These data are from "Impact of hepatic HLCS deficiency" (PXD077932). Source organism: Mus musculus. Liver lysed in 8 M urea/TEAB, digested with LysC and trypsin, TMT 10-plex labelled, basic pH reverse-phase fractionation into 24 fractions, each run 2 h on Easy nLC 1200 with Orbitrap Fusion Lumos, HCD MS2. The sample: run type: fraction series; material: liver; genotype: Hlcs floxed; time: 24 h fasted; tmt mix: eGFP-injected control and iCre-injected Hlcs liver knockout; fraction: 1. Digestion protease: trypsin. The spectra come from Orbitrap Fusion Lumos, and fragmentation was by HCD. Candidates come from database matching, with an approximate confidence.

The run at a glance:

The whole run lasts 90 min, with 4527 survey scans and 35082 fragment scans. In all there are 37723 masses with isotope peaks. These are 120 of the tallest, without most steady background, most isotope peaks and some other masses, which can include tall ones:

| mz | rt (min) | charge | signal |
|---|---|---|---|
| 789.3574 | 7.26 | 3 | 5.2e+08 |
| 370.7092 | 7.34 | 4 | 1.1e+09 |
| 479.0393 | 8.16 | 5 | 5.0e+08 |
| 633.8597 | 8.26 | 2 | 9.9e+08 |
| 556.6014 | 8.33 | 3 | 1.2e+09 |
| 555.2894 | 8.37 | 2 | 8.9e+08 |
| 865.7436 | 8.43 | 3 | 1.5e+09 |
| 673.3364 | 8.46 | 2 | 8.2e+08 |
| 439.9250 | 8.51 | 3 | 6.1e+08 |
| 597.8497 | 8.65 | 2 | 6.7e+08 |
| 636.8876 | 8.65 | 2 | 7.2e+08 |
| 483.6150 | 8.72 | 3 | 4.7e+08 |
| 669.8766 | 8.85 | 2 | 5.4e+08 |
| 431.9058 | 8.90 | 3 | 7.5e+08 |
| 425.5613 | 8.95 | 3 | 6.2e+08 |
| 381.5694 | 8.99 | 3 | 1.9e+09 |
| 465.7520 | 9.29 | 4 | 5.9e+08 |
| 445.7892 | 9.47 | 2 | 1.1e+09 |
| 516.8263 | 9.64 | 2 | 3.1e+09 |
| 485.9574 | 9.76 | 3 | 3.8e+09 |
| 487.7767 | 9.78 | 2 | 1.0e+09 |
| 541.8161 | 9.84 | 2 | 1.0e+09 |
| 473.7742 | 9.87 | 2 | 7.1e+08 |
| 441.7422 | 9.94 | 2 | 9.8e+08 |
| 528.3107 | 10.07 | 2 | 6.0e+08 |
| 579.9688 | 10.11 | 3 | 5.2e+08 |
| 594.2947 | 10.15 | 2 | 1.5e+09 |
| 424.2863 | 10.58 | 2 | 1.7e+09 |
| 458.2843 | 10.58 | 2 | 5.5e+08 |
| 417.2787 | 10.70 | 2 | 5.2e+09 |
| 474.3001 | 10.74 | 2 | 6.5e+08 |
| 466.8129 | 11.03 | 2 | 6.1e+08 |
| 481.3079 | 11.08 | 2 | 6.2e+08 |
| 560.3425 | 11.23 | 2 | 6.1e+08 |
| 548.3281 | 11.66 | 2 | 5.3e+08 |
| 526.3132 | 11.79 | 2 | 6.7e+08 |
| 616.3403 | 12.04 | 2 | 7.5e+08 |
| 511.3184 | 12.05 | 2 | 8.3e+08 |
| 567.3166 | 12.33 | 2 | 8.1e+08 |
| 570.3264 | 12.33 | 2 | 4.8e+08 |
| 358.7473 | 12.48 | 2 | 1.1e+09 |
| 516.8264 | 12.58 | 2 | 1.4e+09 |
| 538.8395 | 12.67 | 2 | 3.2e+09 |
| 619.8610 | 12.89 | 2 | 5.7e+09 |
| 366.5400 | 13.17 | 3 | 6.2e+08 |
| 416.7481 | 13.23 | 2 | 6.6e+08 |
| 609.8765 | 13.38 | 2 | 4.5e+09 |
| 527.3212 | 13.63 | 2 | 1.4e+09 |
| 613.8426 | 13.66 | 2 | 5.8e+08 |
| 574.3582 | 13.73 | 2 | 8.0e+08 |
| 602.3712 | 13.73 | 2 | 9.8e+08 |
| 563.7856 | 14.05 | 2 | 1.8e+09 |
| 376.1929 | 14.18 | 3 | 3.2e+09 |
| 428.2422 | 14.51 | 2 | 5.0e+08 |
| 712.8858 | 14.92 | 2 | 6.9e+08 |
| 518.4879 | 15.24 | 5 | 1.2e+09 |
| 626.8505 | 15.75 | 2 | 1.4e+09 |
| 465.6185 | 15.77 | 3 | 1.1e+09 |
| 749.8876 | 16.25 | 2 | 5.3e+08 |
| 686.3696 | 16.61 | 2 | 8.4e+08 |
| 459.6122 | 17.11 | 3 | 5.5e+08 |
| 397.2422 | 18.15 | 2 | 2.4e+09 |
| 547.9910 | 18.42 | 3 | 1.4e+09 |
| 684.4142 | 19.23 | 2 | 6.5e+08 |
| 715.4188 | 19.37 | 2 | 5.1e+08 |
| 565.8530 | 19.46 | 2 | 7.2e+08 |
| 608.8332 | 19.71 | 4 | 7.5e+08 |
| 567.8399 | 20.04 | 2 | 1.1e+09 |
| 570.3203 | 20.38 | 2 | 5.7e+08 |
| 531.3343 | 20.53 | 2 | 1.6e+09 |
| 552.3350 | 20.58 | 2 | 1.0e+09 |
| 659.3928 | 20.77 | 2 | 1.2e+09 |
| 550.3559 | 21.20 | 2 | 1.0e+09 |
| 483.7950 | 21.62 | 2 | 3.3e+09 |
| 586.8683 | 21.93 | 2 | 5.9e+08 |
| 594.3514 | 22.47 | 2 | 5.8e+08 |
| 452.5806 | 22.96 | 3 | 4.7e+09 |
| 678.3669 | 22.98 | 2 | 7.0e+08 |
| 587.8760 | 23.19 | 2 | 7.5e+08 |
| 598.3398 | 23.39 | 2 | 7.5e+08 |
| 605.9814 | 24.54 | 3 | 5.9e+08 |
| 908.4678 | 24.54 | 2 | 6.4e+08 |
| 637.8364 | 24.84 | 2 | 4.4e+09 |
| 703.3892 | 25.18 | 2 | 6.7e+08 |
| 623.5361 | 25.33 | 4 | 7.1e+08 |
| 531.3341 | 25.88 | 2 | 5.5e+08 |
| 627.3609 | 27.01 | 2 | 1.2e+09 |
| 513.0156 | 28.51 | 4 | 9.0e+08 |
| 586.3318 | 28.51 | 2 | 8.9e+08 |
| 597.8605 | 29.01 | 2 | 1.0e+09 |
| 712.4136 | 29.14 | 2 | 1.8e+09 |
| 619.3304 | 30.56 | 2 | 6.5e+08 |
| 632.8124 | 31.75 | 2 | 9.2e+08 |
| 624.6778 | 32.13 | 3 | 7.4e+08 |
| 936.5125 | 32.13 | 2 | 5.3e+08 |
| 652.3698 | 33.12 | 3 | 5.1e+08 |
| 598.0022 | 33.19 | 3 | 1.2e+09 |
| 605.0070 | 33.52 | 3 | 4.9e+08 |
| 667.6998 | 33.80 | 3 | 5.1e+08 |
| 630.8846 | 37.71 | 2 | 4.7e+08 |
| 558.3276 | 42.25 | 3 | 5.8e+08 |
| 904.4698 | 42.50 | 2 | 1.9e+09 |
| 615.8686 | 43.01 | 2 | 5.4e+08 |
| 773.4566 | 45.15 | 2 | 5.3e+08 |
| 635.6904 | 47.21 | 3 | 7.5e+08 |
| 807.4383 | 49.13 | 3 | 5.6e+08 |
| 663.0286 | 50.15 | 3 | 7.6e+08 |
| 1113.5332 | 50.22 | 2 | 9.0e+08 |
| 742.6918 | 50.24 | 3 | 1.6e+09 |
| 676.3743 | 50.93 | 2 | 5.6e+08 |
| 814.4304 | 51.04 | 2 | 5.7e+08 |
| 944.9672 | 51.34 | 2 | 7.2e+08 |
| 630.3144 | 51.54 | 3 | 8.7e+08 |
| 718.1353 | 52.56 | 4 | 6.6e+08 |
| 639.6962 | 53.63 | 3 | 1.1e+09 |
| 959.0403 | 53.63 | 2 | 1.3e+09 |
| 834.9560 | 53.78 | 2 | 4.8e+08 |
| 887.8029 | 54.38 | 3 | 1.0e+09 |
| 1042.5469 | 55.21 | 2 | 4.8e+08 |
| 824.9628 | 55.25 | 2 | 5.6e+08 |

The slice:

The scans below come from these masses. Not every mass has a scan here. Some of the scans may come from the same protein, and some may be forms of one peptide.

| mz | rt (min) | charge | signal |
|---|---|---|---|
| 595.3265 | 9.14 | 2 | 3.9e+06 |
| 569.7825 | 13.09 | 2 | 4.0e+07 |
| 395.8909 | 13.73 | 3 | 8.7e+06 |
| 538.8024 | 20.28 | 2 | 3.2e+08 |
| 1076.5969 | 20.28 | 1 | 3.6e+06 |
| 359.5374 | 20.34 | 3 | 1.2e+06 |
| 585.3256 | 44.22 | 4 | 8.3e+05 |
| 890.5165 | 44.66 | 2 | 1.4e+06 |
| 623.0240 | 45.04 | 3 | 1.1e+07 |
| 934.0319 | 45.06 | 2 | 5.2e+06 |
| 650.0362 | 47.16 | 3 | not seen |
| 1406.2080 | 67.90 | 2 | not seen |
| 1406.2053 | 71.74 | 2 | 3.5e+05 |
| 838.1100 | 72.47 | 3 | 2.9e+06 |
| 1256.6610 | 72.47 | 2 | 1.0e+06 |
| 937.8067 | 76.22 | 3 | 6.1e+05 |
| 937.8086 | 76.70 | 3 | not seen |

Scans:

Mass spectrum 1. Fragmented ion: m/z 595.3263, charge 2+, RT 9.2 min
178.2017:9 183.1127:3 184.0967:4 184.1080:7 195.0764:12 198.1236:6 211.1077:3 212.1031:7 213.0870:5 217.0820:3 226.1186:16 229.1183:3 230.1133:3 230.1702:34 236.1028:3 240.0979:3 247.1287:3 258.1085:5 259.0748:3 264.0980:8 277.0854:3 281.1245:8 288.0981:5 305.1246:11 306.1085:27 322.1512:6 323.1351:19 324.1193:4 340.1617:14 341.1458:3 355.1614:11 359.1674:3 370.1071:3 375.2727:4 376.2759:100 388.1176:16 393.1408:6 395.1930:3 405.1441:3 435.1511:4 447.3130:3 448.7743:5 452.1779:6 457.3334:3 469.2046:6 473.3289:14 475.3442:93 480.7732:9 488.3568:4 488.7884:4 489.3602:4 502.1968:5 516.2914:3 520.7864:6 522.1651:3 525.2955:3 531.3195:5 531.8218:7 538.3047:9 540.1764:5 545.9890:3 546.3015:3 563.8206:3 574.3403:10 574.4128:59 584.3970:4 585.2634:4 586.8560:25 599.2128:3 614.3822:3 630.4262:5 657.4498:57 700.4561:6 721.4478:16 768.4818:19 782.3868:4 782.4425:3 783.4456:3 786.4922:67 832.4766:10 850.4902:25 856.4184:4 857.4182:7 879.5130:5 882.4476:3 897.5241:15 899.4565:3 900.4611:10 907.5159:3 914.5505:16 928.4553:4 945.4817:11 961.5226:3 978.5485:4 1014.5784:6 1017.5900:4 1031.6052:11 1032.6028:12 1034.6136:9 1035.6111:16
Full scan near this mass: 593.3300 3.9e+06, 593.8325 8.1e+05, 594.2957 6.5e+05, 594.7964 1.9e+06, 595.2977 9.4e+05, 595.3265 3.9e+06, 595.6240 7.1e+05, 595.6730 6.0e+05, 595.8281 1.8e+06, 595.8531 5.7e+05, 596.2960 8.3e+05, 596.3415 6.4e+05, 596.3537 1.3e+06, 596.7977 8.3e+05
Match: NPQEM(ox)VVK(tmt)
Match confidence: 0.99
Close rivals: none close
Source protein: Activating signal cointegrator 1 (Trip4, Q9QXN3)
Peak annotations: 184.1080 [a2] | 195.0764 [b2-NH3] | 212.1031 [b2] | 230.1702 [intact tag] | 322.1512 [b3-H2O] | 323.1351 [b3-NH3] | 340.1617 [b3] | 355.1614 [internal-PQE] | 376.2759 [y1] | 405.1441 [internal-QEM(ox)] | 452.1779 [b4-NH3] | 457.3334 [y2-H2O] | 469.2046 [b4] | 475.3442 [y2] | 480.7732 [y6-H2O^2] | 502.1968 [internal-PQEM(ox)] | 538.3047 [y7^2] | 574.4128 [y3] | 599.2128 [b5-NH3] | 657.4498 [y4-CH4SO] | 721.4478 [y4] | 786.4922 [y5-CH4SO] | 832.4766 [y5-H2O] | 850.4902 [y5] | 914.5505 [y6-CH4SO] | 961.5226 [y6-NH3] | 978.5485 [y6]

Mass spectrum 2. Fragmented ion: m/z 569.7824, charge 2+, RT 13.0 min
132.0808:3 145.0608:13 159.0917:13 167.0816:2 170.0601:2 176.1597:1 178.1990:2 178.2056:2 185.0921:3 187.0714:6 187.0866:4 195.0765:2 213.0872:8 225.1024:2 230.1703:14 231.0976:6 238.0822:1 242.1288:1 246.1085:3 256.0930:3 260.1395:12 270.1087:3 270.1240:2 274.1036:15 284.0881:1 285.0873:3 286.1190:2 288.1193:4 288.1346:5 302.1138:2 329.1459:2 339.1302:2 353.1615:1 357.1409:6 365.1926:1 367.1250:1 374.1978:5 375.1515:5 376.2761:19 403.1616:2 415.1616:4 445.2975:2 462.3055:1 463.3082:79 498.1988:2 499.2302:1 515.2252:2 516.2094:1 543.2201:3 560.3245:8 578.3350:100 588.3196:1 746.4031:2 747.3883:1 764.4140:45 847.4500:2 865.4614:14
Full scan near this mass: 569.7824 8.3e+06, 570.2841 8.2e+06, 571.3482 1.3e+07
Match: SGETWDSK(tmt)
Match confidence: 0.99
Close rivals: none close
Source protein: Dipeptidyl peptidase 3 (Dpp3, Q99KK7)
Peak annotations: 145.0608 [b2] | 159.0917 [immonium W] | 187.0714 [internal-GE] | 213.0872 [internal-ET-H2O] | 230.1703 [intact tag] | 231.0976 [internal-ET] | 246.1085 [a3] | 256.0930 [b3-H2O] | 260.1395 [internal-TW-CO] | 270.1087 [internal-GET-H2O] | 270.1240 [internal-TW-H2O] | 274.1036 [b3] | 288.1193 [internal-GET] | 288.1346 [internal-TW] | 302.1138 [internal-WD] | 357.1409 [b4-H2O] | 374.1978 [y4-NH3^2] | 375.1515 [b4] | 376.2761 [y1] | 403.1616 [internal-TWD] | 445.2975 [y2-H2O] | 463.3082 [y2] | 543.2201 [b5-H2O] | 560.3245 [y3-H2O] | 578.3350 [y3] | 746.4031 [y4-H2O] | 747.3883 [y4-NH3] | 764.4140 [y4] | 847.4500 [y5-H2O] | 865.4614 [y5]

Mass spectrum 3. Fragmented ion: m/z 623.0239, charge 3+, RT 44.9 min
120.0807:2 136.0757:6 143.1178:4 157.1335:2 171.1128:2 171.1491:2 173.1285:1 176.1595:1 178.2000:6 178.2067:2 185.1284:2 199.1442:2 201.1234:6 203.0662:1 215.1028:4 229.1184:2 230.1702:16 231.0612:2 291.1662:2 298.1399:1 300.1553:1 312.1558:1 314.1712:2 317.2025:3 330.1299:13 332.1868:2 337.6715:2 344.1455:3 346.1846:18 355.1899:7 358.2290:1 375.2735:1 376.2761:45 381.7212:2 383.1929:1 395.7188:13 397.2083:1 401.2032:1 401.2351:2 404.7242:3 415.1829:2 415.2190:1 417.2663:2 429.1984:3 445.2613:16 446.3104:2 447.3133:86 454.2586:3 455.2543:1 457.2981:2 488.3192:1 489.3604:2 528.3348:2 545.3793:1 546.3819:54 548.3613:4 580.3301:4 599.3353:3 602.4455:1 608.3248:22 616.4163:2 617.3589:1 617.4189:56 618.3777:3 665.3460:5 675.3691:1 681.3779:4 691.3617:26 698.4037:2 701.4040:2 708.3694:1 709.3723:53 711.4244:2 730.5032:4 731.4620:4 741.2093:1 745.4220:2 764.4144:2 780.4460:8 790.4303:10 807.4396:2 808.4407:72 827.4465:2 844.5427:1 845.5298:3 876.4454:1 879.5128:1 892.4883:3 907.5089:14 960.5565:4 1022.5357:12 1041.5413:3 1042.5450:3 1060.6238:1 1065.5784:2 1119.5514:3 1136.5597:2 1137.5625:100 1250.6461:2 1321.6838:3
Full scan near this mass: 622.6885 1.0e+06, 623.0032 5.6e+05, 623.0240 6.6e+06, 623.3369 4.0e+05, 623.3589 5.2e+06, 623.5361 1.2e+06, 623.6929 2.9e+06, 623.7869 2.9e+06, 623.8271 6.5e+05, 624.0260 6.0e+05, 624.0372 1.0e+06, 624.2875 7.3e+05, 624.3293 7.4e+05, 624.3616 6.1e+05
Match: (tmt)-SQYTVVDDIAVAK(tmt)
Match confidence: 0.99
Close rivals: none close
Source protein: Alcohol dehydrogenase 1 (Adh1, P00329)
Peak annotations: 136.0757 [immonium Y] | 143.1178 [internal-AV-CO] | 157.1335 [internal-IA-CO] | 171.1128 [internal-AV] | 171.1491 [internal-VV-CO] | 173.1285 [internal-TV-CO] | 185.1284 [internal-IA] | 199.1442 [internal-VV] | 201.1234 [internal-TV] | 203.0662 [internal-DD-CO] | 215.1028 [internal-VD] | 229.1184 [internal-DI] | 230.1702 [intact tag] | 231.0612 [internal-DD] | 300.1553 [internal-DIA] | 314.1712 [internal-VVD] | 317.2025 [b1] | 330.1299 [internal-VDD] | 344.1455 [internal-DDI] | 376.2761 [y1] | 415.1829 [internal-DDIA] | 415.2190 [internal-TVVD] | 417.2663 [a2] | 429.1984 [internal-VVDD] | 445.2613 [b2] | 447.3133 [y2] | 546.3819 [y3] | 580.3301 [a3] | 608.3248 [b3] | 617.4189 [y4] | 681.3779 [a4] | 691.3617 [b4-H2O] | 709.3723 [b4] | 730.5032 [y5] | 780.4460 [a5] | 790.4303 [b5-H2O] | 808.4407 [b5] | 845.5298 [y6] | 879.5128 [a6] | 907.5089 [b6] | 960.5565 [y7] | 1022.5357 [b7] | 1119.5514 [b8-H2O] | 1137.5625 [b8] | 1250.6461 [b9] | 1321.6838 [b10]

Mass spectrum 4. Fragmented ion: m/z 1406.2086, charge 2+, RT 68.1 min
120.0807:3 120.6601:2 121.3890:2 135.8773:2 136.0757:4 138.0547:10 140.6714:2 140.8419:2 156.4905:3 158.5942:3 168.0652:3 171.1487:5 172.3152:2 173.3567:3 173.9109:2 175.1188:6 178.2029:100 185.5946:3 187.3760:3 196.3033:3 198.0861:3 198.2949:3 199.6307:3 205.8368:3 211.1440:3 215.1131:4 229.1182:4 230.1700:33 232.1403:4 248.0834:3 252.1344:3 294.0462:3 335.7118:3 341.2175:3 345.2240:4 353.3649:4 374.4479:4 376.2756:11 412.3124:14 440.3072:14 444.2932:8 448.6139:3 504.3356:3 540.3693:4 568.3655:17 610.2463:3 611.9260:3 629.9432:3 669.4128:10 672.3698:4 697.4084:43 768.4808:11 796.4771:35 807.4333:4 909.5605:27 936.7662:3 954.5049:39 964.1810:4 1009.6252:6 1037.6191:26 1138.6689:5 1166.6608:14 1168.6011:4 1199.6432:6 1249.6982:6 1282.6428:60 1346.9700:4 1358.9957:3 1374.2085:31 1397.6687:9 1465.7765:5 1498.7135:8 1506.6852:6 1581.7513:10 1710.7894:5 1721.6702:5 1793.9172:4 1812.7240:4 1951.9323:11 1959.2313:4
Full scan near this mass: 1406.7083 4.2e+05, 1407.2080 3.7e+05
Match: (tmt)-PIQEVLQEM(ox)TDGGVDFSFEVIGR
Match confidence: 0.99
Close rivals: none close
Source protein: Alcohol dehydrogenase 1 (Adh1, P00329)
Peak annotations: 120.0807 [immonium F] | 175.1188 [y1] | 215.1131 [y2-NH3] | 229.1182 [internal-EV] | 230.1700 [intact tag] | 232.1403 [y2] | 341.2175 [internal-VLQ] | 345.2240 [y3] | 412.3124 [a2] | 440.3072 [b2] | 444.2932 [y4] | 540.3693 [a3] | 568.3655 [b3] | 669.4128 [a4] | 697.4084 [b4] | 768.4808 [a5] | 796.4771 [b5] | 807.4333 [y7] | 909.5605 [b6] | 954.5049 [y8] | 1009.6252 [a7] | 1037.6191 [b7] | 1138.6689 [a8] | 1166.6608 [b8] | 1168.6011 [y10] | 1249.6982 [b9-CH4SO] | 1282.6428 [y12] | 1374.2085 [precursor-CH4SO^2] | 1397.6687 [y13] | 1465.7765 [b11-CH4SO] | 1498.7135 [y14] | 1581.7513 [y15-CH4SO] | 1710.7894 [y16-CH4SO] | 1793.9172 [b15-CH4SO] | 1951.9323 [y18-CH4SO]

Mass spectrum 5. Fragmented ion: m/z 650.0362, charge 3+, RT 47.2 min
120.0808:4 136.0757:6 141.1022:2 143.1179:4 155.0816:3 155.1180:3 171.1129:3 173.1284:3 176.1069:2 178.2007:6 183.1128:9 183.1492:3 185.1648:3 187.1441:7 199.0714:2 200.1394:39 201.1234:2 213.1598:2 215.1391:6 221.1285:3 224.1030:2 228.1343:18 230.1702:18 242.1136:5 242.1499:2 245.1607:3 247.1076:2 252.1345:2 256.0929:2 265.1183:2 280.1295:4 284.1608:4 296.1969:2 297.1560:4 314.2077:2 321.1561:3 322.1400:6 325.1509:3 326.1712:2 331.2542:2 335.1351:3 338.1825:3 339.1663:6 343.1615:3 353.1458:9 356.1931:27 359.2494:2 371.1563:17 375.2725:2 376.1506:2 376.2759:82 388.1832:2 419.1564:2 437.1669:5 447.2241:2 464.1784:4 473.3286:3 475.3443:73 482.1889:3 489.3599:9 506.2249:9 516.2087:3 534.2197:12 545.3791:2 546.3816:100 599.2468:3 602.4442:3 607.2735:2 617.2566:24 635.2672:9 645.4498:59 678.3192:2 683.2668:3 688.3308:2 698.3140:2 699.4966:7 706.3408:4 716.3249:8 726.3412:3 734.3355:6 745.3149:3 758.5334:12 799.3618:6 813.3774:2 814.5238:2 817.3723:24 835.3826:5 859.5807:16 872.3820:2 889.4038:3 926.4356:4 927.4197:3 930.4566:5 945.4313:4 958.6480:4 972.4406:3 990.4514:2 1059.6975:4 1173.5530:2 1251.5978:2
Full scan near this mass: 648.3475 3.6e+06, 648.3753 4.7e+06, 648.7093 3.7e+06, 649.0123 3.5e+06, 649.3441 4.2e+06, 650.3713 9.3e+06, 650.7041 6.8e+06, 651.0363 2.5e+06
Match: NLQPGSEYTVTLVAVK(tmt)
Match confidence: 0.99
Close rivals: none close
Source protein: Fibronectin (Fn1, P11276)
Peak annotations: 136.0757 [immonium Y] | 143.1179 [internal-VA-CO] | 155.0816 [internal-PG] | 171.1129 [internal-VA] | 173.1284 [internal-TV-CO] | 183.1128 [internal-TV-H2O] | 185.1648 [internal-LV-CO] | 187.1441 [internal-TL-CO] | 200.1394 [a2] | 201.1234 [internal-TV] | 213.1598 [internal-LV] | 215.1391 [internal-TL] | 224.1030 [internal-PGS-H2O] | 228.1343 [b2] | 230.1702 [intact tag] | 242.1136 [internal-PGS] | 242.1499 [internal-LQ] | 247.1076 [internal-YT-H2O] | 265.1183 [internal-YT] | 296.1969 [internal-VTL-H2O] | 314.2077 [internal-VTL] | 338.1825 [b3-H2O] | 339.1663 [b3-NH3] | 356.1931 [b3] | 359.2494 [y1-NH3] | 371.1563 [internal-PGSE] | 376.2759 [y1] | 437.1669 [internal-GSEY] | 475.3443 [y2] | 534.2197 [internal-PGSEY] | 546.3816 [y3] | 635.2672 [internal-PGSEYT] | 645.4498 [y4] | 726.3412 [b7] | 758.5334 [y5] | 859.5807 [y6] | 872.3820 [b8-NH3] | 889.4038 [b8] | 958.6480 [y7] | 972.4406 [b9-H2O] | 990.4514 [b9] | 1059.6975 [y8] | 1173.5530 [b11-NH3]

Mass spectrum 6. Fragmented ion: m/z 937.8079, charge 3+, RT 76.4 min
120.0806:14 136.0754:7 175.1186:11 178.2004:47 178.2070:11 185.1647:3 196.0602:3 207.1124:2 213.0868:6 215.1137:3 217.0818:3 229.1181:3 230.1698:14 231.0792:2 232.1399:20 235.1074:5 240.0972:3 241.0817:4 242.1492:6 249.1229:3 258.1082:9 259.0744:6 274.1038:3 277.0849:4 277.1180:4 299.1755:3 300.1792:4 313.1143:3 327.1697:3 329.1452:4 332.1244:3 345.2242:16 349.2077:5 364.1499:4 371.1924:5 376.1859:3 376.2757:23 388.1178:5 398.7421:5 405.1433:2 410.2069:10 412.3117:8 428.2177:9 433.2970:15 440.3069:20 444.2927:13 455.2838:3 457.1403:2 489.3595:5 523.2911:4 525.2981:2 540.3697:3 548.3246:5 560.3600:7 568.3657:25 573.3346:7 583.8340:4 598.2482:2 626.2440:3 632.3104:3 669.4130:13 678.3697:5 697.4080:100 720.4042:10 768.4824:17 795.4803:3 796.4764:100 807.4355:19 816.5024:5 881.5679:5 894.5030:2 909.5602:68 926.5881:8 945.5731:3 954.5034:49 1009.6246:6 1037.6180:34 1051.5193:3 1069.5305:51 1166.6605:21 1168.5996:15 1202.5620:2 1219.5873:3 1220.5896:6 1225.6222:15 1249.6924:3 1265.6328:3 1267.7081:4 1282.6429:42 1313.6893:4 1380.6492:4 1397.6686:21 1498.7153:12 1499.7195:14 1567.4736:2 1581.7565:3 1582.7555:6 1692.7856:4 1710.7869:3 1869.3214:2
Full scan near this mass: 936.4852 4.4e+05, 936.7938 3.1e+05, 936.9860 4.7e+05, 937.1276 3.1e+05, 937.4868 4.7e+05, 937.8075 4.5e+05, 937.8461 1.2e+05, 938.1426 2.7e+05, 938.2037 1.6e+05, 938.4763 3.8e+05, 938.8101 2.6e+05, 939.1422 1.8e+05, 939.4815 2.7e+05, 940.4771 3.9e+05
Same neutral mass as scan 4, at another charge, but 8 min later. Recurring here: scan 4's y3, y4, y7, y8, y10, y12, y13 and y14.
Match: (tmt)-PIQEVLQEM(ox)TDGGVDFSFEVIGR
Match confidence: 0.99
Close rivals: none close
Source protein: Alcohol dehydrogenase 1 (Adh1, P00329)
Peak annotations: 120.0806 [immonium F] | 175.1186 [y1] | 207.1124 [internal-FS-CO] | 215.1137 [y2-NH3] | 217.0818 [internal-TD] | 229.1181 [internal-EV] | 230.1698 [intact tag] | 232.1399 [y2] | 235.1074 [internal-FS] | 240.0972 [internal-QE-H2O] | 242.1492 [internal-IQ] | 249.1229 [internal-FE-CO] | 258.1082 [internal-QE] | 259.0744 [internal-EM(ox)-H2O] | 274.1038 [internal-TDG] | 277.0849 [internal-EM(ox)] | 277.1180 [internal-FE] | 329.1452 [internal-DGGV] | 345.2242 [y3] | 364.1499 [internal-SFE] | 371.1924 [internal-IQE] | 376.1859 [internal-FEV] | 405.1433 [internal-QEM(ox)] | 412.3117 [a2] | 440.3069 [b2] | 444.2927 [y4] | 540.3697 [a3] | 568.3657 [b3] | 573.3346 [y5] | 669.4130 [a4] | 697.4080 [b4] | 720.4042 [y6] | 768.4824 [a5] | 796.4764 [b5] | 807.4355 [y7] | 881.5679 [a6] | 909.5602 [b6] | 954.5034 [y8] | 1009.6246 [a7] | 1037.6180 [b7] | 1051.5193 [y9-H2O] | 1069.5305 [y9] | 1166.6605 [b8] | 1168.5996 [y10] | 1225.6222 [y11] | 1249.6924 [b9-CH4SO] | 1282.6429 [y12] | 1313.6893 [b9] | 1380.6492 [y13-NH3] | 1397.6686 [y13] | 1498.7153 [y14] | 1499.7195 [y14 M+1] | 1581.7565 [y15-CH4SO] | 1582.7555 [y15-CH4SO M+1] | 1710.7869 [y16-CH4SO]

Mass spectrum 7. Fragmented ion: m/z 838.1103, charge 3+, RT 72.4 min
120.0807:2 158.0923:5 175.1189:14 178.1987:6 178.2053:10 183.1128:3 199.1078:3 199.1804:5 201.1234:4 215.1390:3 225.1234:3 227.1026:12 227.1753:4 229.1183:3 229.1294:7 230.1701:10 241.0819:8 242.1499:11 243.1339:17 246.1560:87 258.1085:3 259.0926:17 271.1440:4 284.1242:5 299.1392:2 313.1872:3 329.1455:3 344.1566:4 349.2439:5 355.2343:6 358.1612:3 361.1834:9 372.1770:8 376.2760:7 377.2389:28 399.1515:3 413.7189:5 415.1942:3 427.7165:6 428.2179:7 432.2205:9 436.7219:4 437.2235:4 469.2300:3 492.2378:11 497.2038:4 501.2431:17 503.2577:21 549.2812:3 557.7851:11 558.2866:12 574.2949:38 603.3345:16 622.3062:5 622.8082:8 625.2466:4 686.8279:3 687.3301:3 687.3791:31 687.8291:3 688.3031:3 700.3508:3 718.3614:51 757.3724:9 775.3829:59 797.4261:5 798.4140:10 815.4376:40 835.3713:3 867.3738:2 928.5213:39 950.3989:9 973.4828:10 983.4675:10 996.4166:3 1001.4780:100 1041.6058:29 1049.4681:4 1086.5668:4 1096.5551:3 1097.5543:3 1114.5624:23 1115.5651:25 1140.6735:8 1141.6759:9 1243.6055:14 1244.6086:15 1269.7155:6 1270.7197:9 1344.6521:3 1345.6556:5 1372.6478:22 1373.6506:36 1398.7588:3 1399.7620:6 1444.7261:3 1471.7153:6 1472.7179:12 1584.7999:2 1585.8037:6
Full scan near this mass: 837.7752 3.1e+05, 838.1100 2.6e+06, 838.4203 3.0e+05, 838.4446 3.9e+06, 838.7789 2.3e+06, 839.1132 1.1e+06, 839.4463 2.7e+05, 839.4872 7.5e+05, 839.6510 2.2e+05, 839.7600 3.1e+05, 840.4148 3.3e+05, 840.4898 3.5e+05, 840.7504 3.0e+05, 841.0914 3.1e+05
Match: (tmt)-FPEDGPELEEVLIQLAAADAR
Match confidence: 0.99
Close rivals: none close
Source protein: Dipeptidyl peptidase 3 (Dpp3, Q99KK7)
Peak annotations: 120.0807 [immonium F] | 158.0923 [y1-NH3] | 175.1189 [y1] | 199.1078 [internal-PE-CO] | 199.1804 [internal-LI-CO] | 201.1234 [internal-EV-CO] | 215.1390 [internal-EL-CO] | 225.1234 [internal-EL-H2O] | 227.1026 [internal-PE] | 227.1753 [internal-LI] | 229.1183 [internal-EV] | 229.1294 [y2-NH3] | 230.1701 [intact tag] | 241.0819 [internal-EE-H2O] | 242.1499 [internal-IQ] | 243.1339 [internal-EL] | 246.1560 [y2] | 258.1085 [internal-AAD] | 259.0926 [internal-EE] | 284.1242 [internal-GPE] | 313.1872 [internal-QLA] | 329.1455 [internal-AAAD] | 344.1566 [y3-NH3] | 349.2439 [a1] | 355.2343 [internal-LIQ] | 358.1612 [internal-EEV] | 361.1834 [y3] | 372.1770 [internal-ELE] | 377.2389 [b1] | 399.1515 [internal-PEDG] | 415.1942 [y4-NH3] | 432.2205 [y4] | 469.2300 [internal-PELE] | 503.2577 [y5] | 574.2949 [y6] | 603.3345 [b3] | 625.2466 [internal-PEDGPE] | 687.3791 [y7] | 700.3508 [b4-H2O] | 718.3614 [b4] | 757.3724 [b5-H2O] | 775.3829 [b5] | 797.4261 [y8-H2O] | 798.4140 [y8-NH3] | 815.4376 [y8] | 928.5213 [y9] | 973.4828 [a7] | 983.4675 [b7-H2O] | 1001.4780 [b7] | 1041.6058 [y10] | 1086.5668 [a8] | 1096.5551 [b8-H2O] | 1097.5543 [b8-H2O M+1] | 1114.5624 [b8] | 1115.5651 [b8 M+1] | 1140.6735 [y11] | 1141.6759 [y11 M+1] | 1243.6055 [b9] | 1244.6086 [b9 M+1] | 1269.7155 [y12] | 1344.6521 [a10] | 1372.6478 [b10] | 1373.6506 [b10 M+1] | 1398.7588 [y13] | 1399.7620 [y13 M+1] | 1471.7153 [b11] | 1584.7999 [b12]

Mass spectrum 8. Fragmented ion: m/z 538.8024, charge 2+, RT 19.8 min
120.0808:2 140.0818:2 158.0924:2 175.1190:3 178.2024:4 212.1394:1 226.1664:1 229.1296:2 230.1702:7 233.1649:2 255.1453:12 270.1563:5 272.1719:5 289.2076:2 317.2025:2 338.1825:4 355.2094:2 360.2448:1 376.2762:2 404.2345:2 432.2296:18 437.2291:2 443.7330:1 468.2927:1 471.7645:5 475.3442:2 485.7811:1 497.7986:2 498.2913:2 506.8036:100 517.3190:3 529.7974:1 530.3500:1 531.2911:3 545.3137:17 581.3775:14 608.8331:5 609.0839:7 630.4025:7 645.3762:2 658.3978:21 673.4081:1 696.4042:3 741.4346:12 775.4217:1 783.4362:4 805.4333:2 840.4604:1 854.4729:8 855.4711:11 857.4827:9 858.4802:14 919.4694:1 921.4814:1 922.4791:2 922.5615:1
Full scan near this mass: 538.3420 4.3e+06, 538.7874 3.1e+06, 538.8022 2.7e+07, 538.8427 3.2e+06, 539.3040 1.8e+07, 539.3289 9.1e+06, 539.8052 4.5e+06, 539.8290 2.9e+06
Match: (tmt)-SDLLM(ox)PR
Match confidence: 0.99
Close rivals: none close
Source protein: Alcohol dehydrogenase 1 (Adh1, P00329)
Peak annotations: 158.0924 [y1-NH3] | 175.1190 [y1] | 230.1702 [intact tag] | 255.1453 [y2-NH3] | 272.1719 [y2] | 289.2076 [a1] | 317.2025 [b1] | 355.2094 [y3-CH4SO] | 404.2345 [a2] | 432.2296 [b2] | 468.2927 [y4-CH4SO] | 506.8036 [precursor-CH4SO^2] | 517.3190 [a3] | 529.7974 [precursor-H2O^2] | 545.3137 [b3] | 581.3775 [y5-CH4SO] | 630.4025 [a4] | 645.3762 [y5] | 658.3978 [b4] | 696.4042 [y6-CH4SO] | 741.4346 [b5-CH4SO] | 805.4333 [b5]

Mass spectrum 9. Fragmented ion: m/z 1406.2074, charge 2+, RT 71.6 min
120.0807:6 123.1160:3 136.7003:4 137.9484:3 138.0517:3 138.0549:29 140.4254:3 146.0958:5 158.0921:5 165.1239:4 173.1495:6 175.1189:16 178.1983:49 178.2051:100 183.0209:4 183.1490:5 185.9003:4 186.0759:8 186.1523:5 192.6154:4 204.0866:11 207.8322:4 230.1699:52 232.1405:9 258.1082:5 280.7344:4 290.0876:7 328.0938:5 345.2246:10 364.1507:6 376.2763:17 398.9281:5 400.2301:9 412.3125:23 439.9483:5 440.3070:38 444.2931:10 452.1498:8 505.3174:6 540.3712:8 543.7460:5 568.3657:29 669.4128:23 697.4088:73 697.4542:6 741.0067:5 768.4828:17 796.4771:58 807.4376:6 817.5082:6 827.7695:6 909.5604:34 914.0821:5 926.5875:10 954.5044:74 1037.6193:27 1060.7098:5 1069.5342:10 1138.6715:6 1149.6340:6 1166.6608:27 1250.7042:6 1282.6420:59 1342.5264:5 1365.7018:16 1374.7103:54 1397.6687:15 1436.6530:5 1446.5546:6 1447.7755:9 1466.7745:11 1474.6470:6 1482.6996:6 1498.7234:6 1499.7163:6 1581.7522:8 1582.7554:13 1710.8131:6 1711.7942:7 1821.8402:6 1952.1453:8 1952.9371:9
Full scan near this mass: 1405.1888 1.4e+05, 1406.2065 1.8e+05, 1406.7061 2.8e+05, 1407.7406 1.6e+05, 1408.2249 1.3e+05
Same neutral mass as scan 6, at another charge, but 5 min earlier. The peaks in common include scan 6's y3, y4, y7, y8, y9, y12, y13 and y14.
Match: (tmt)-PIQEVLQEM(ox)TDGGVDFSFEVIGR
Match confidence: 0.99
Close rivals: none close
Source protein: Alcohol dehydrogenase 1 (Adh1, P00329)
Peak annotations: 120.0807 [immonium F] | 158.0921 [y1-NH3] | 175.1189 [y1] | 230.1699 [intact tag] | 232.1405 [y2] | 258.1082 [internal-QE] | 345.2246 [y3] | 364.1507 [internal-SFE] | 412.3125 [a2] | 440.3070 [b2] | 444.2931 [y4] | 540.3712 [a3] | 568.3657 [b3] | 669.4128 [a4] | 697.4088 [b4] | 768.4828 [a5] | 796.4771 [b5] | 807.4376 [y7] | 909.5604 [b6] | 954.5044 [y8] | 1037.6193 [b7] | 1069.5342 [y9] | 1138.6715 [a8] | 1149.6340 [b8-NH3] | 1166.6608 [b8] | 1282.6420 [y12] | 1397.6687 [y13] | 1498.7234 [y14] | 1499.7163 [y14 M+1] | 1581.7522 [y15-CH4SO] | 1582.7554 [y15-CH4SO M+1]

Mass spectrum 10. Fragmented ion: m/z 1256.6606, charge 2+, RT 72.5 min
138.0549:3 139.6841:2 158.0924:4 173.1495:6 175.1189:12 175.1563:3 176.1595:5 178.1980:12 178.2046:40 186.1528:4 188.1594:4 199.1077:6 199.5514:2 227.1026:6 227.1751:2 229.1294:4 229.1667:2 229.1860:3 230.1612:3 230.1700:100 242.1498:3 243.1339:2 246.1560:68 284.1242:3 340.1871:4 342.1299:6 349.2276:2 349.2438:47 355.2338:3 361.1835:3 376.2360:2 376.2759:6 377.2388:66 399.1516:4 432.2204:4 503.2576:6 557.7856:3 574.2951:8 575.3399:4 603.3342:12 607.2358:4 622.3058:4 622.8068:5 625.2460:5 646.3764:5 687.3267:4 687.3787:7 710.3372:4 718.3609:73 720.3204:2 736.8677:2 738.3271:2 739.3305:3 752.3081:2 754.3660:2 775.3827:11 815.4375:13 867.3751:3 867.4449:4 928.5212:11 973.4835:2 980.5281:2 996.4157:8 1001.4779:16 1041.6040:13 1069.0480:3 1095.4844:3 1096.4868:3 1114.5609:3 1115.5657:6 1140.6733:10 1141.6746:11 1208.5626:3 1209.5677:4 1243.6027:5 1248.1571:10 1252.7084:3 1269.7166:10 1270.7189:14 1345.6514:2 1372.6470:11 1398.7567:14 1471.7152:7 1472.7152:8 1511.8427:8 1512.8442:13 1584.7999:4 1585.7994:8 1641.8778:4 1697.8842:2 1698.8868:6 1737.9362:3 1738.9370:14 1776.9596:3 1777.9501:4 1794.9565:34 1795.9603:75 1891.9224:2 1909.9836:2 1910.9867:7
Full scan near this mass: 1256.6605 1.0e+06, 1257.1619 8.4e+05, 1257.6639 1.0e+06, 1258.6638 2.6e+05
The same neutral mass as scan 7, in a different charge state and at about the same time. Shared peaks include that scan's y6, y7, y8, y9, y10, y11, y12 and y13.
Match: (tmt)-FPEDGPELEEVLIQLAAADAR
Match confidence: 0.99
Close rivals: none close
Source protein: Dipeptidyl peptidase 3 (Dpp3, Q99KK7)
Peak annotations: 158.0924 [y1-NH3] | 175.1189 [y1] | 199.1077 [internal-PE-CO] | 227.1026 [internal-PE] | 227.1751 [internal-LI] | 229.1294 [y2-NH3] | 230.1700 [intact tag] | 242.1498 [internal-IQ] | 243.1339 [internal-EL] | 246.1560 [y2] | 284.1242 [internal-GPE] | 340.1871 [internal-PEL] | 342.1299 [internal-PED] | 349.2438 [a1] | 355.2338 [internal-LIQ] | 361.1835 [y3] | 377.2388 [b1] | 399.1516 [internal-PEDG] | 432.2204 [y4] | 503.2576 [y5] | 574.2951 [y6] | 575.3399 [a3] | 603.3342 [b3] | 625.2460 [internal-PEDGPE] | 687.3787 [y7] | 718.3609 [b4] | 775.3827 [b5] | 815.4375 [y8] | 928.5212 [y9] | 973.4835 [a7] | 1001.4779 [b7] | 1041.6040 [y10] | 1114.5609 [b8] | 1140.6733 [y11] | 1141.6746 [y11 M+1] | 1243.6027 [b9] | 1248.1571 [precursor-NH3^2] | 1269.7166 [y12] | 1270.7189 [y12 M+1] | 1372.6470 [b10] | 1398.7567 [y13] | 1471.7152 [b11] | 1472.7152 [b11 M+1] | 1511.8427 [y14] | 1512.8442 [y14 M+1] | 1584.7999 [b12] | 1697.8842 [b13] | 1737.9362 [y16] | 1776.9596 [y17-H2O] | 1777.9501 [y17-H2O M+1] | 1794.9565 [y17] | 1909.9836 [y18]

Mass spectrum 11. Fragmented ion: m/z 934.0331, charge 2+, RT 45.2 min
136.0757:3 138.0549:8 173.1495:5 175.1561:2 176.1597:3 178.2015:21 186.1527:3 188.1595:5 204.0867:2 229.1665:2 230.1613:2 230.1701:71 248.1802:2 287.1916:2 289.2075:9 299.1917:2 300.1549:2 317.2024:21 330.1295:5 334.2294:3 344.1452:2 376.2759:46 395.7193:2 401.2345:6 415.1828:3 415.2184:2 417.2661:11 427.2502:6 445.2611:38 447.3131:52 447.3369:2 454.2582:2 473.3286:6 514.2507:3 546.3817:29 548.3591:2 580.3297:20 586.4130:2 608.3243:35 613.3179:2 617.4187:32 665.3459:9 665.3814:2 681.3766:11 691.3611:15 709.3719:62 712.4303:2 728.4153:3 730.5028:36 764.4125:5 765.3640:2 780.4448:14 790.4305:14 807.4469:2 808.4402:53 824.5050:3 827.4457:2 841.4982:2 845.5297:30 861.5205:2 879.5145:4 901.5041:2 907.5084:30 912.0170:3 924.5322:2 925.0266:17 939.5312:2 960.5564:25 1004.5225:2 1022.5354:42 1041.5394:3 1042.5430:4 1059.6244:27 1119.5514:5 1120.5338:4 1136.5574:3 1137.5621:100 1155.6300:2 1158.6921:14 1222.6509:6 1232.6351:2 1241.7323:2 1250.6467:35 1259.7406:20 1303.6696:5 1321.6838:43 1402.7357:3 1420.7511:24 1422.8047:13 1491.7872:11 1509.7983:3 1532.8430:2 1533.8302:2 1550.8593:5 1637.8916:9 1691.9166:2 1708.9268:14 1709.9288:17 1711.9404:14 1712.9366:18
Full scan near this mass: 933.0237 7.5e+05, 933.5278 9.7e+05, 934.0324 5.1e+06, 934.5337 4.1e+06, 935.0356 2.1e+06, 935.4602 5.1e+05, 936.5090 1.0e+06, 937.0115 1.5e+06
Same neutral mass as scan 3, at another charge and at about the same time. Recurring here: that scan's b10, y1, y2, y3, y4, y5, y6 and y7.
Match: (tmt)-SQYTVVDDIAVAK(tmt)
Match confidence: 0.99
Close rivals: none close
Source protein: Alcohol dehydrogenase 1 (Adh1, P00329)
Peak annotations: 136.0757 [immonium Y] | 230.1701 [intact tag] | 289.2075 [a1] | 300.1549 [internal-DIA] | 317.2024 [b1] | 330.1295 [internal-VDD] | 344.1452 [internal-DDI] | 376.2759 [y1] | 415.1828 [internal-DDIA] | 415.2184 [internal-TVVD] | 417.2661 [a2] | 427.2502 [b2-H2O] | 445.2611 [b2] | 447.3131 [y2] | 546.3817 [y3] | 580.3297 [a3] | 608.3243 [b3] | 617.4187 [y4] | 681.3766 [a4] | 691.3611 [b4-H2O] | 709.3719 [b4] | 730.5028 [y5] | 780.4448 [a5] | 790.4305 [b5-H2O] | 808.4402 [b5] | 845.5297 [y6] | 879.5145 [a6] | 907.5084 [b6] | 925.0266 [precursor-H2O^2] | 960.5564 [y7] | 1004.5225 [b7-H2O] | 1022.5354 [b7] | 1059.6244 [y8] | 1119.5514 [b8-H2O] | 1120.5338 [b8-NH3] | 1137.5621 [b8] | 1158.6921 [y9] | 1222.6509 [a9] | 1232.6351 [b9-H2O] | 1241.7323 [y10-H2O] | 1250.6467 [b9] | 1259.7406 [y10] | 1303.6696 [b10-H2O] | 1321.6838 [b10] | 1402.7357 [b11-H2O] | 1420.7511 [b11] | 1422.8047 [y11] | 1491.7872 [b12] | 1532.8430 [y12-H2O] | 1533.8302 [y12-NH3] | 1550.8593 [y12]

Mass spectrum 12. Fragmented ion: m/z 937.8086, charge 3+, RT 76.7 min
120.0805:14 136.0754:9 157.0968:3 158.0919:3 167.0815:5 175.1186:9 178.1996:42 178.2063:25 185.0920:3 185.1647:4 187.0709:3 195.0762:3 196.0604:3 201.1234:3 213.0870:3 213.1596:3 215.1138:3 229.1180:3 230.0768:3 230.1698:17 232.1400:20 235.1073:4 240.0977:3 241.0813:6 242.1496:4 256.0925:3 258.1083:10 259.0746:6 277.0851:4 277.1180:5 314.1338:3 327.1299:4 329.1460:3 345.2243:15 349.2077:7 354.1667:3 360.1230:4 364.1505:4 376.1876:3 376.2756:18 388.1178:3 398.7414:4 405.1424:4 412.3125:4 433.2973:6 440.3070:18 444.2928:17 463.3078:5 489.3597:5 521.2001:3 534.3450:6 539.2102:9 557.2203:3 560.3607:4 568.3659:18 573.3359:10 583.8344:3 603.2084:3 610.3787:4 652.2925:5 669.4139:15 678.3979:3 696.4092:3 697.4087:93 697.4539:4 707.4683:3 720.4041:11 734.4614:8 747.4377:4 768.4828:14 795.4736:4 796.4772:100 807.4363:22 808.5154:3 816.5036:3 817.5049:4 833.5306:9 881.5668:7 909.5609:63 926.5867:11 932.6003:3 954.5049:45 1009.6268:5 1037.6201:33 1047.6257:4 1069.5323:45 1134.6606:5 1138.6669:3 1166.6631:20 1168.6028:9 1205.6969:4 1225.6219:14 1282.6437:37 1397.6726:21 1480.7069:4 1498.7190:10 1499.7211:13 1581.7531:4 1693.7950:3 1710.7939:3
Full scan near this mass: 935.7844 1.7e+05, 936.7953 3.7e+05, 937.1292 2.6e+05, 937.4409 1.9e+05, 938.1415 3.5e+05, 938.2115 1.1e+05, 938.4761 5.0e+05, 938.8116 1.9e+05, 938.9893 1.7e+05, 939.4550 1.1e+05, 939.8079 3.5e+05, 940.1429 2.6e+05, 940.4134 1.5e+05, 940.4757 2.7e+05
The same neutral mass as scan 4, in a different charge state, but 9 min later. Shared peaks include scan 4's y3, y4, y7, y8, y10, y12, y13 and y14.
Match: (tmt)-PIQEVLQEM(ox)TDGGVDFSFEVIGR
Match confidence: 0.99
Close rivals: none close
Source protein: Alcohol dehydrogenase 1 (Adh1, P00329)
Peak annotations: 120.0805 [immonium F] | 157.0968 [internal-GV] | 158.0919 [y1-NH3] | 175.1186 [y1] | 185.1647 [internal-VL-CO] | 201.1234 [internal-EV-CO] | 213.1596 [internal-VL] | 215.1138 [y2-NH3] | 229.1180 [internal-EV] | 230.0768 [internal-DGG] | 230.1698 [intact tag] | 232.1400 [y2] | 235.1073 [internal-FS] | 240.0977 [internal-QE-H2O] | 242.1496 [internal-IQ] | 258.1083 [internal-QE] | 259.0746 [internal-EM(ox)-H2O] | 277.0851 [internal-EM(ox)] | 277.1180 [internal-FE] | 329.1460 [internal-DGGV] | 345.2243 [y3] | 364.1505 [internal-SFE] | 376.1876 [internal-FEV] | 405.1424 [internal-QEM(ox)] | 412.3125 [a2] | 440.3070 [b2] | 444.2928 [y4] | 568.3659 [b3] | 573.3359 [y5] | 669.4139 [a4] | 697.4087 [b4] | 720.4041 [y6] | 768.4828 [a5] | 796.4772 [b5] | 807.4363 [y7] | 881.5668 [a6] | 909.5609 [b6] | 954.5049 [y8] | 1009.6268 [a7] | 1037.6201 [b7] | 1069.5323 [y9] | 1138.6669 [a8] | 1166.6631 [b8] | 1168.6028 [y10] | 1225.6219 [y11] | 1282.6437 [y12] | 1397.6726 [y13] | 1480.7069 [y14-H2O] | 1498.7190 [y14] | 1499.7211 [y14 M+1] | 1581.7531 [y15-CH4SO] | 1710.7939 [y16-CH4SO]

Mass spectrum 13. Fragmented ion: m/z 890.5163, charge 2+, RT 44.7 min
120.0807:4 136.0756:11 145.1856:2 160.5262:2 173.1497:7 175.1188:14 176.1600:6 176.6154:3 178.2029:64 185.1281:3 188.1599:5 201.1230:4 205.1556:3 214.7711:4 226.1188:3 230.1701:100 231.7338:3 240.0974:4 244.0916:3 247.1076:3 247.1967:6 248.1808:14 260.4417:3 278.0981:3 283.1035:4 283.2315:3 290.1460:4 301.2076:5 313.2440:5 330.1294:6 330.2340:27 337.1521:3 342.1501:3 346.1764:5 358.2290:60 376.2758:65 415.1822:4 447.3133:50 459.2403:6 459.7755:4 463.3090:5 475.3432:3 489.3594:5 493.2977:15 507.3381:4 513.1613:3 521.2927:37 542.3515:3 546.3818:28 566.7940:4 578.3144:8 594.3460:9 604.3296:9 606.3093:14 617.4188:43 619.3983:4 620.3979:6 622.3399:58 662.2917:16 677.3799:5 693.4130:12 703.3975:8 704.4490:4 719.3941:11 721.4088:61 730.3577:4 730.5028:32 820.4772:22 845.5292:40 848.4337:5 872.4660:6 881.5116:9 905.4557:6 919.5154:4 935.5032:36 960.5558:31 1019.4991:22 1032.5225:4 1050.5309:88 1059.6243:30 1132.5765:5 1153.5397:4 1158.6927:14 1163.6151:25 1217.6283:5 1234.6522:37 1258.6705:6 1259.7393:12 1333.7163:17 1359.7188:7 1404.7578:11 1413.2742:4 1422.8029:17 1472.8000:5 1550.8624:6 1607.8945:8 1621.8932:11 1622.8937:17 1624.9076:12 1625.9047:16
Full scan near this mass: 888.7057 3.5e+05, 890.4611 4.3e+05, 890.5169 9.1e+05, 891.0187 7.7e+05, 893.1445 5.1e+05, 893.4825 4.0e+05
Compared with scan 3, the neutral mass is about 87.03 Da lighter. Recurring here: scan 3's y1, y2, y3, y4, y5, y6 and y7. Shifted by that mass: that scan's b2 to 358.2290 (b1 here), b3 to 521.2927 (b2 here), b4 to 622.3399 (b3 here), b5 to 721.4088 (b4 here), b6 to 820.4772 (b5 here).
Match: (tmt)-QYTVVDDIAVAK(tmt)
Match confidence: 0.99
Close rivals: none close
Source protein: Alcohol dehydrogenase 1 (Adh1, P00329)
Peak annotations: 136.0756 [immonium Y] | 185.1281 [internal-IA] | 201.1230 [internal-TV] | 230.1701 [intact tag] | 330.1294 [internal-VDD] | 330.2340 [a1] | 358.2290 [b1] | 376.2758 [y1] | 415.1822 [internal-DDIA] | 447.3133 [y2] | 493.2977 [a2] | 521.2927 [b2] | 546.3818 [y3] | 594.3460 [a3] | 604.3296 [b3-H2O] | 617.4188 [y4] | 622.3399 [b3] | 693.4130 [a4] | 703.3975 [b4-H2O] | 721.4088 [b4] | 730.5028 [y5] | 820.4772 [b5] | 845.5292 [y6] | 881.5116 [precursor-H2O^2] | 935.5032 [b6] | 960.5558 [y7] | 1032.5225 [b7-H2O] | 1050.5309 [b7] | 1059.6243 [y8] | 1158.6927 [y9] | 1163.6151 [b8] | 1217.6283 [b9-NH3] | 1234.6522 [b9] | 1259.7393 [y10] | 1333.7163 [b10] | 1404.7578 [b11] | 1422.8029 [y11]

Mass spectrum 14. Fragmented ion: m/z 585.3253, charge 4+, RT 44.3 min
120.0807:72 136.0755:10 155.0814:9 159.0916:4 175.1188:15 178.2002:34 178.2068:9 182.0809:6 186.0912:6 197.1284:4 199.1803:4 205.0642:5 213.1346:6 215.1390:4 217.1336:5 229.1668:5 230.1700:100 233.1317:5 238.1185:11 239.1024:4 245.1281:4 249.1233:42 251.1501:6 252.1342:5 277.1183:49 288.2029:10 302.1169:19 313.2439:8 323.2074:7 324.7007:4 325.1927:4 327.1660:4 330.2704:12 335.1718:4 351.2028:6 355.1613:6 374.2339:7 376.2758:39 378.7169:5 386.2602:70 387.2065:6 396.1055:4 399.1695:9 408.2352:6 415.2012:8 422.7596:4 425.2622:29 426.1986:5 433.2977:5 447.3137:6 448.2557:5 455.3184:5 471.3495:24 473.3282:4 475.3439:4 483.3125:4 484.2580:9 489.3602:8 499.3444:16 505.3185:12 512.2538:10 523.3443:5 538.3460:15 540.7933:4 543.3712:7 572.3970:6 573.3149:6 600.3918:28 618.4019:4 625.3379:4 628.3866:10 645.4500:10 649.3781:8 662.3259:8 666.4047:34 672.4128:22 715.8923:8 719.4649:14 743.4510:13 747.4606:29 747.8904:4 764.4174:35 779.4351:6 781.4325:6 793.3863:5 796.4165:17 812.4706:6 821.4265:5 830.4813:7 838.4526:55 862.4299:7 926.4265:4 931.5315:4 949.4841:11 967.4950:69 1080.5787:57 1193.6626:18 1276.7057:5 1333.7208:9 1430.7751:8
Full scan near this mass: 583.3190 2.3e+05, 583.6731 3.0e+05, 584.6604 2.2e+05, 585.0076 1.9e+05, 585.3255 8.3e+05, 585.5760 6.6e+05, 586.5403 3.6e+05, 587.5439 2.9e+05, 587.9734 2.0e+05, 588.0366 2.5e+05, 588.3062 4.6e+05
Match: FEIK(tmt)PPGM(ox)IIEGDQLHIR
Match confidence: 0.75
Close rivals: FEIK(tmt)PP(ox)GMIIEGDQLHIR - 0.20
Localization is not certain.
Source protein: Platelet endothelial cell adhesion molecule (Pecam1, Q08481)
Peak annotations under the best match: 120.0807 [immonium F] | 155.0814 [internal-PG] | 175.1188 [y1] | 205.0642 [internal-GM(ox)] | 213.1346 [y3^2] | 230.1700 [intact tag] | 249.1233 [a2] | 251.1501 [internal-LH] | 252.1342 [internal-PPG] | 277.1183 [b2] | 288.2029 [y2] | 302.1169 [internal-PGM(ox)] | 325.1927 [y5-NH3^2] | 374.2339 [b4^2] | 399.1695 [internal-PPGM(ox)] | 408.2352 [y3-NH3] | 415.2012 [internal-PGM(ox)I] | 422.7596 [b5^2] | 425.2622 [y3] | 455.3184 [internal-K(tmt)P] | 471.3495 [internal-IK(tmt)] | 512.2538 [internal-PPGM(ox)I] | 538.3460 [y4] | 540.7933 [y9^2] | 573.3149 [b8^2] | 600.3918 [internal-EIK(tmt)] | 625.3379 [internal-PPGM(ox)II] | 649.3781 [y5-NH3] | 666.4047 [y5] | 715.8923 [y13-CH4SO^2] | 719.4649 [a4] | 747.4606 [b4] | 747.8904 [y13^2] | 764.4174 [y14-CH4SO^2] | 779.4351 [b12^2] | 781.4325 [y6] | 796.4165 [y14^2] | 821.4265 [y7-NH3] | 838.4526 [y7] | 949.4841 [y8-H2O] | 967.4950 [y8] | 1080.5787 [y9] | 1193.6626 [y10] | 1276.7057 [y11-CH4SO] | 1333.7208 [y12-CH4SO] | 1430.7751 [y13-CH4SO]

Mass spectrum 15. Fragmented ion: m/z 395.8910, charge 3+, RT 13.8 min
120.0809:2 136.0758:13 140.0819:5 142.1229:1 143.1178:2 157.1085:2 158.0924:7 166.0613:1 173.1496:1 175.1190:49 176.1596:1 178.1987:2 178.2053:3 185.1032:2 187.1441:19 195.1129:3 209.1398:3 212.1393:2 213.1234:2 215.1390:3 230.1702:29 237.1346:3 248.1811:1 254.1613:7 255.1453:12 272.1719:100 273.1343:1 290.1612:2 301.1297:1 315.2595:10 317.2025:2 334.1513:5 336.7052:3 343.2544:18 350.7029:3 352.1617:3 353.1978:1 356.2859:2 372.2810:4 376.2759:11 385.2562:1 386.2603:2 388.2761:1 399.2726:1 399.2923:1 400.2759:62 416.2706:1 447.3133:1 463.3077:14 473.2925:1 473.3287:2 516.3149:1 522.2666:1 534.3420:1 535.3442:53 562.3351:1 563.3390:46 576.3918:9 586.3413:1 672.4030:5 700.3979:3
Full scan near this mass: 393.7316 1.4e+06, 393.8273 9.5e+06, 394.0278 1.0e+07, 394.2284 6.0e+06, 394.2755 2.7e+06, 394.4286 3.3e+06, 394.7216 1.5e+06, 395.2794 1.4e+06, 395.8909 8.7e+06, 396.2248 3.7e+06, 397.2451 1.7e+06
Match: (tmt)-LGYHVDPR
Match confidence: 0.95
Close rivals: none close
Source protein: Large ribosomal subunit protein mL64 (Gadd45gip1, Q9CR59)
Peak annotations: 136.0758 [immonium Y] | 157.1085 [y1-H2O] | 158.0924 [y1-NH3] | 175.1190 [y1] | 209.1398 [internal-HV-CO] | 230.1702 [intact tag] | 237.1346 [internal-HV] | 254.1613 [y2-H2O] | 255.1453 [y2-NH3] | 272.1719 [y2] | 273.1343 [internal-YH-CO] | 301.1297 [internal-YH] | 315.2595 [a1] | 343.2544 [b1] | 350.7029 [b4^2] | 352.1617 [internal-HVD] | 372.2810 [a2] | 400.2759 [b2] | 535.3442 [a3] | 563.3390 [b3] | 672.4030 [a4] | 700.3979 [b4]

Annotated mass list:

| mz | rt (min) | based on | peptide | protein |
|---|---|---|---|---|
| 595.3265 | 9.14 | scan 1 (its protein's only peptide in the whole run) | NPQEM(ox)VVK(tmt) | Trip4 (rests on one peptide) |
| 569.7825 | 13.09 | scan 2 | SGETWDSK(tmt) | Dpp3 |
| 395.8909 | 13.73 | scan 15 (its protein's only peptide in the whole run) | (tmt)-LGYHVDPR | Gadd45gip1 (rests on one peptide) |
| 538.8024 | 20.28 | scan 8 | (tmt)-SDLLM(ox)PR | Adh1 |
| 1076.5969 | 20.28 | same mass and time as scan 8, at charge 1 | (tmt)-SDLLM(ox)PR | Adh1 |
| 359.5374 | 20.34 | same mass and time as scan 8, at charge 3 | (tmt)-SDLLM(ox)PR | Adh1 |
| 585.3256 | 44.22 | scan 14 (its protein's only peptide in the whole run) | FEIK(tmt)PPGM(ox)IIEGDQLHIR (site uncertain) | Pecam1 (rests on one peptide) |
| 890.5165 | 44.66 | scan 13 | (tmt)-QYTVVDDIAVAK(tmt) | Adh1 |
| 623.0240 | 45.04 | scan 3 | (tmt)-SQYTVVDDIAVAK(tmt) | Adh1 |
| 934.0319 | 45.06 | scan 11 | (tmt)-SQYTVVDDIAVAK(tmt) | Adh1 |
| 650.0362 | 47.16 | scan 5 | NLQPGSEYTVTLVAVK(tmt) | Fn1 |
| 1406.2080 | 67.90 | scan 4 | (tmt)-PIQEVLQEM(ox)TDGGVDFSFEVIGR | Adh1 |
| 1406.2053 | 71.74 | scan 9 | (tmt)-PIQEVLQEM(ox)TDGGVDFSFEVIGR | Adh1 |
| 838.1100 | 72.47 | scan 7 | (tmt)-FPEDGPELEEVLIQLAAADAR | Dpp3 |
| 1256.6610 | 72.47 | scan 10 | (tmt)-FPEDGPELEEVLIQLAAADAR | Dpp3 |
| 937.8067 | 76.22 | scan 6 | (tmt)-PIQEVLQEM(ox)TDGGVDFSFEVIGR | Adh1 |
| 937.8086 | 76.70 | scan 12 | (tmt)-PIQEVLQEM(ox)TDGGVDFSFEVIGR | Adh1 |

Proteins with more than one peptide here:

- Scans 2, 7 and 10: 2 peptides of Dipeptidyl peptidase 3 (Dpp3, Q99KK7). These scans cover residues 491-498 and 704-724 of its 738 residues.
- Scans 3, 4, 6, 8, 9, 11, 12 and 13: 4 peptides of Alcohol dehydrogenase 1 (Adh1, P00329). These scans cover residues 115-121, 148-160 and 250-272 of its 375 residues.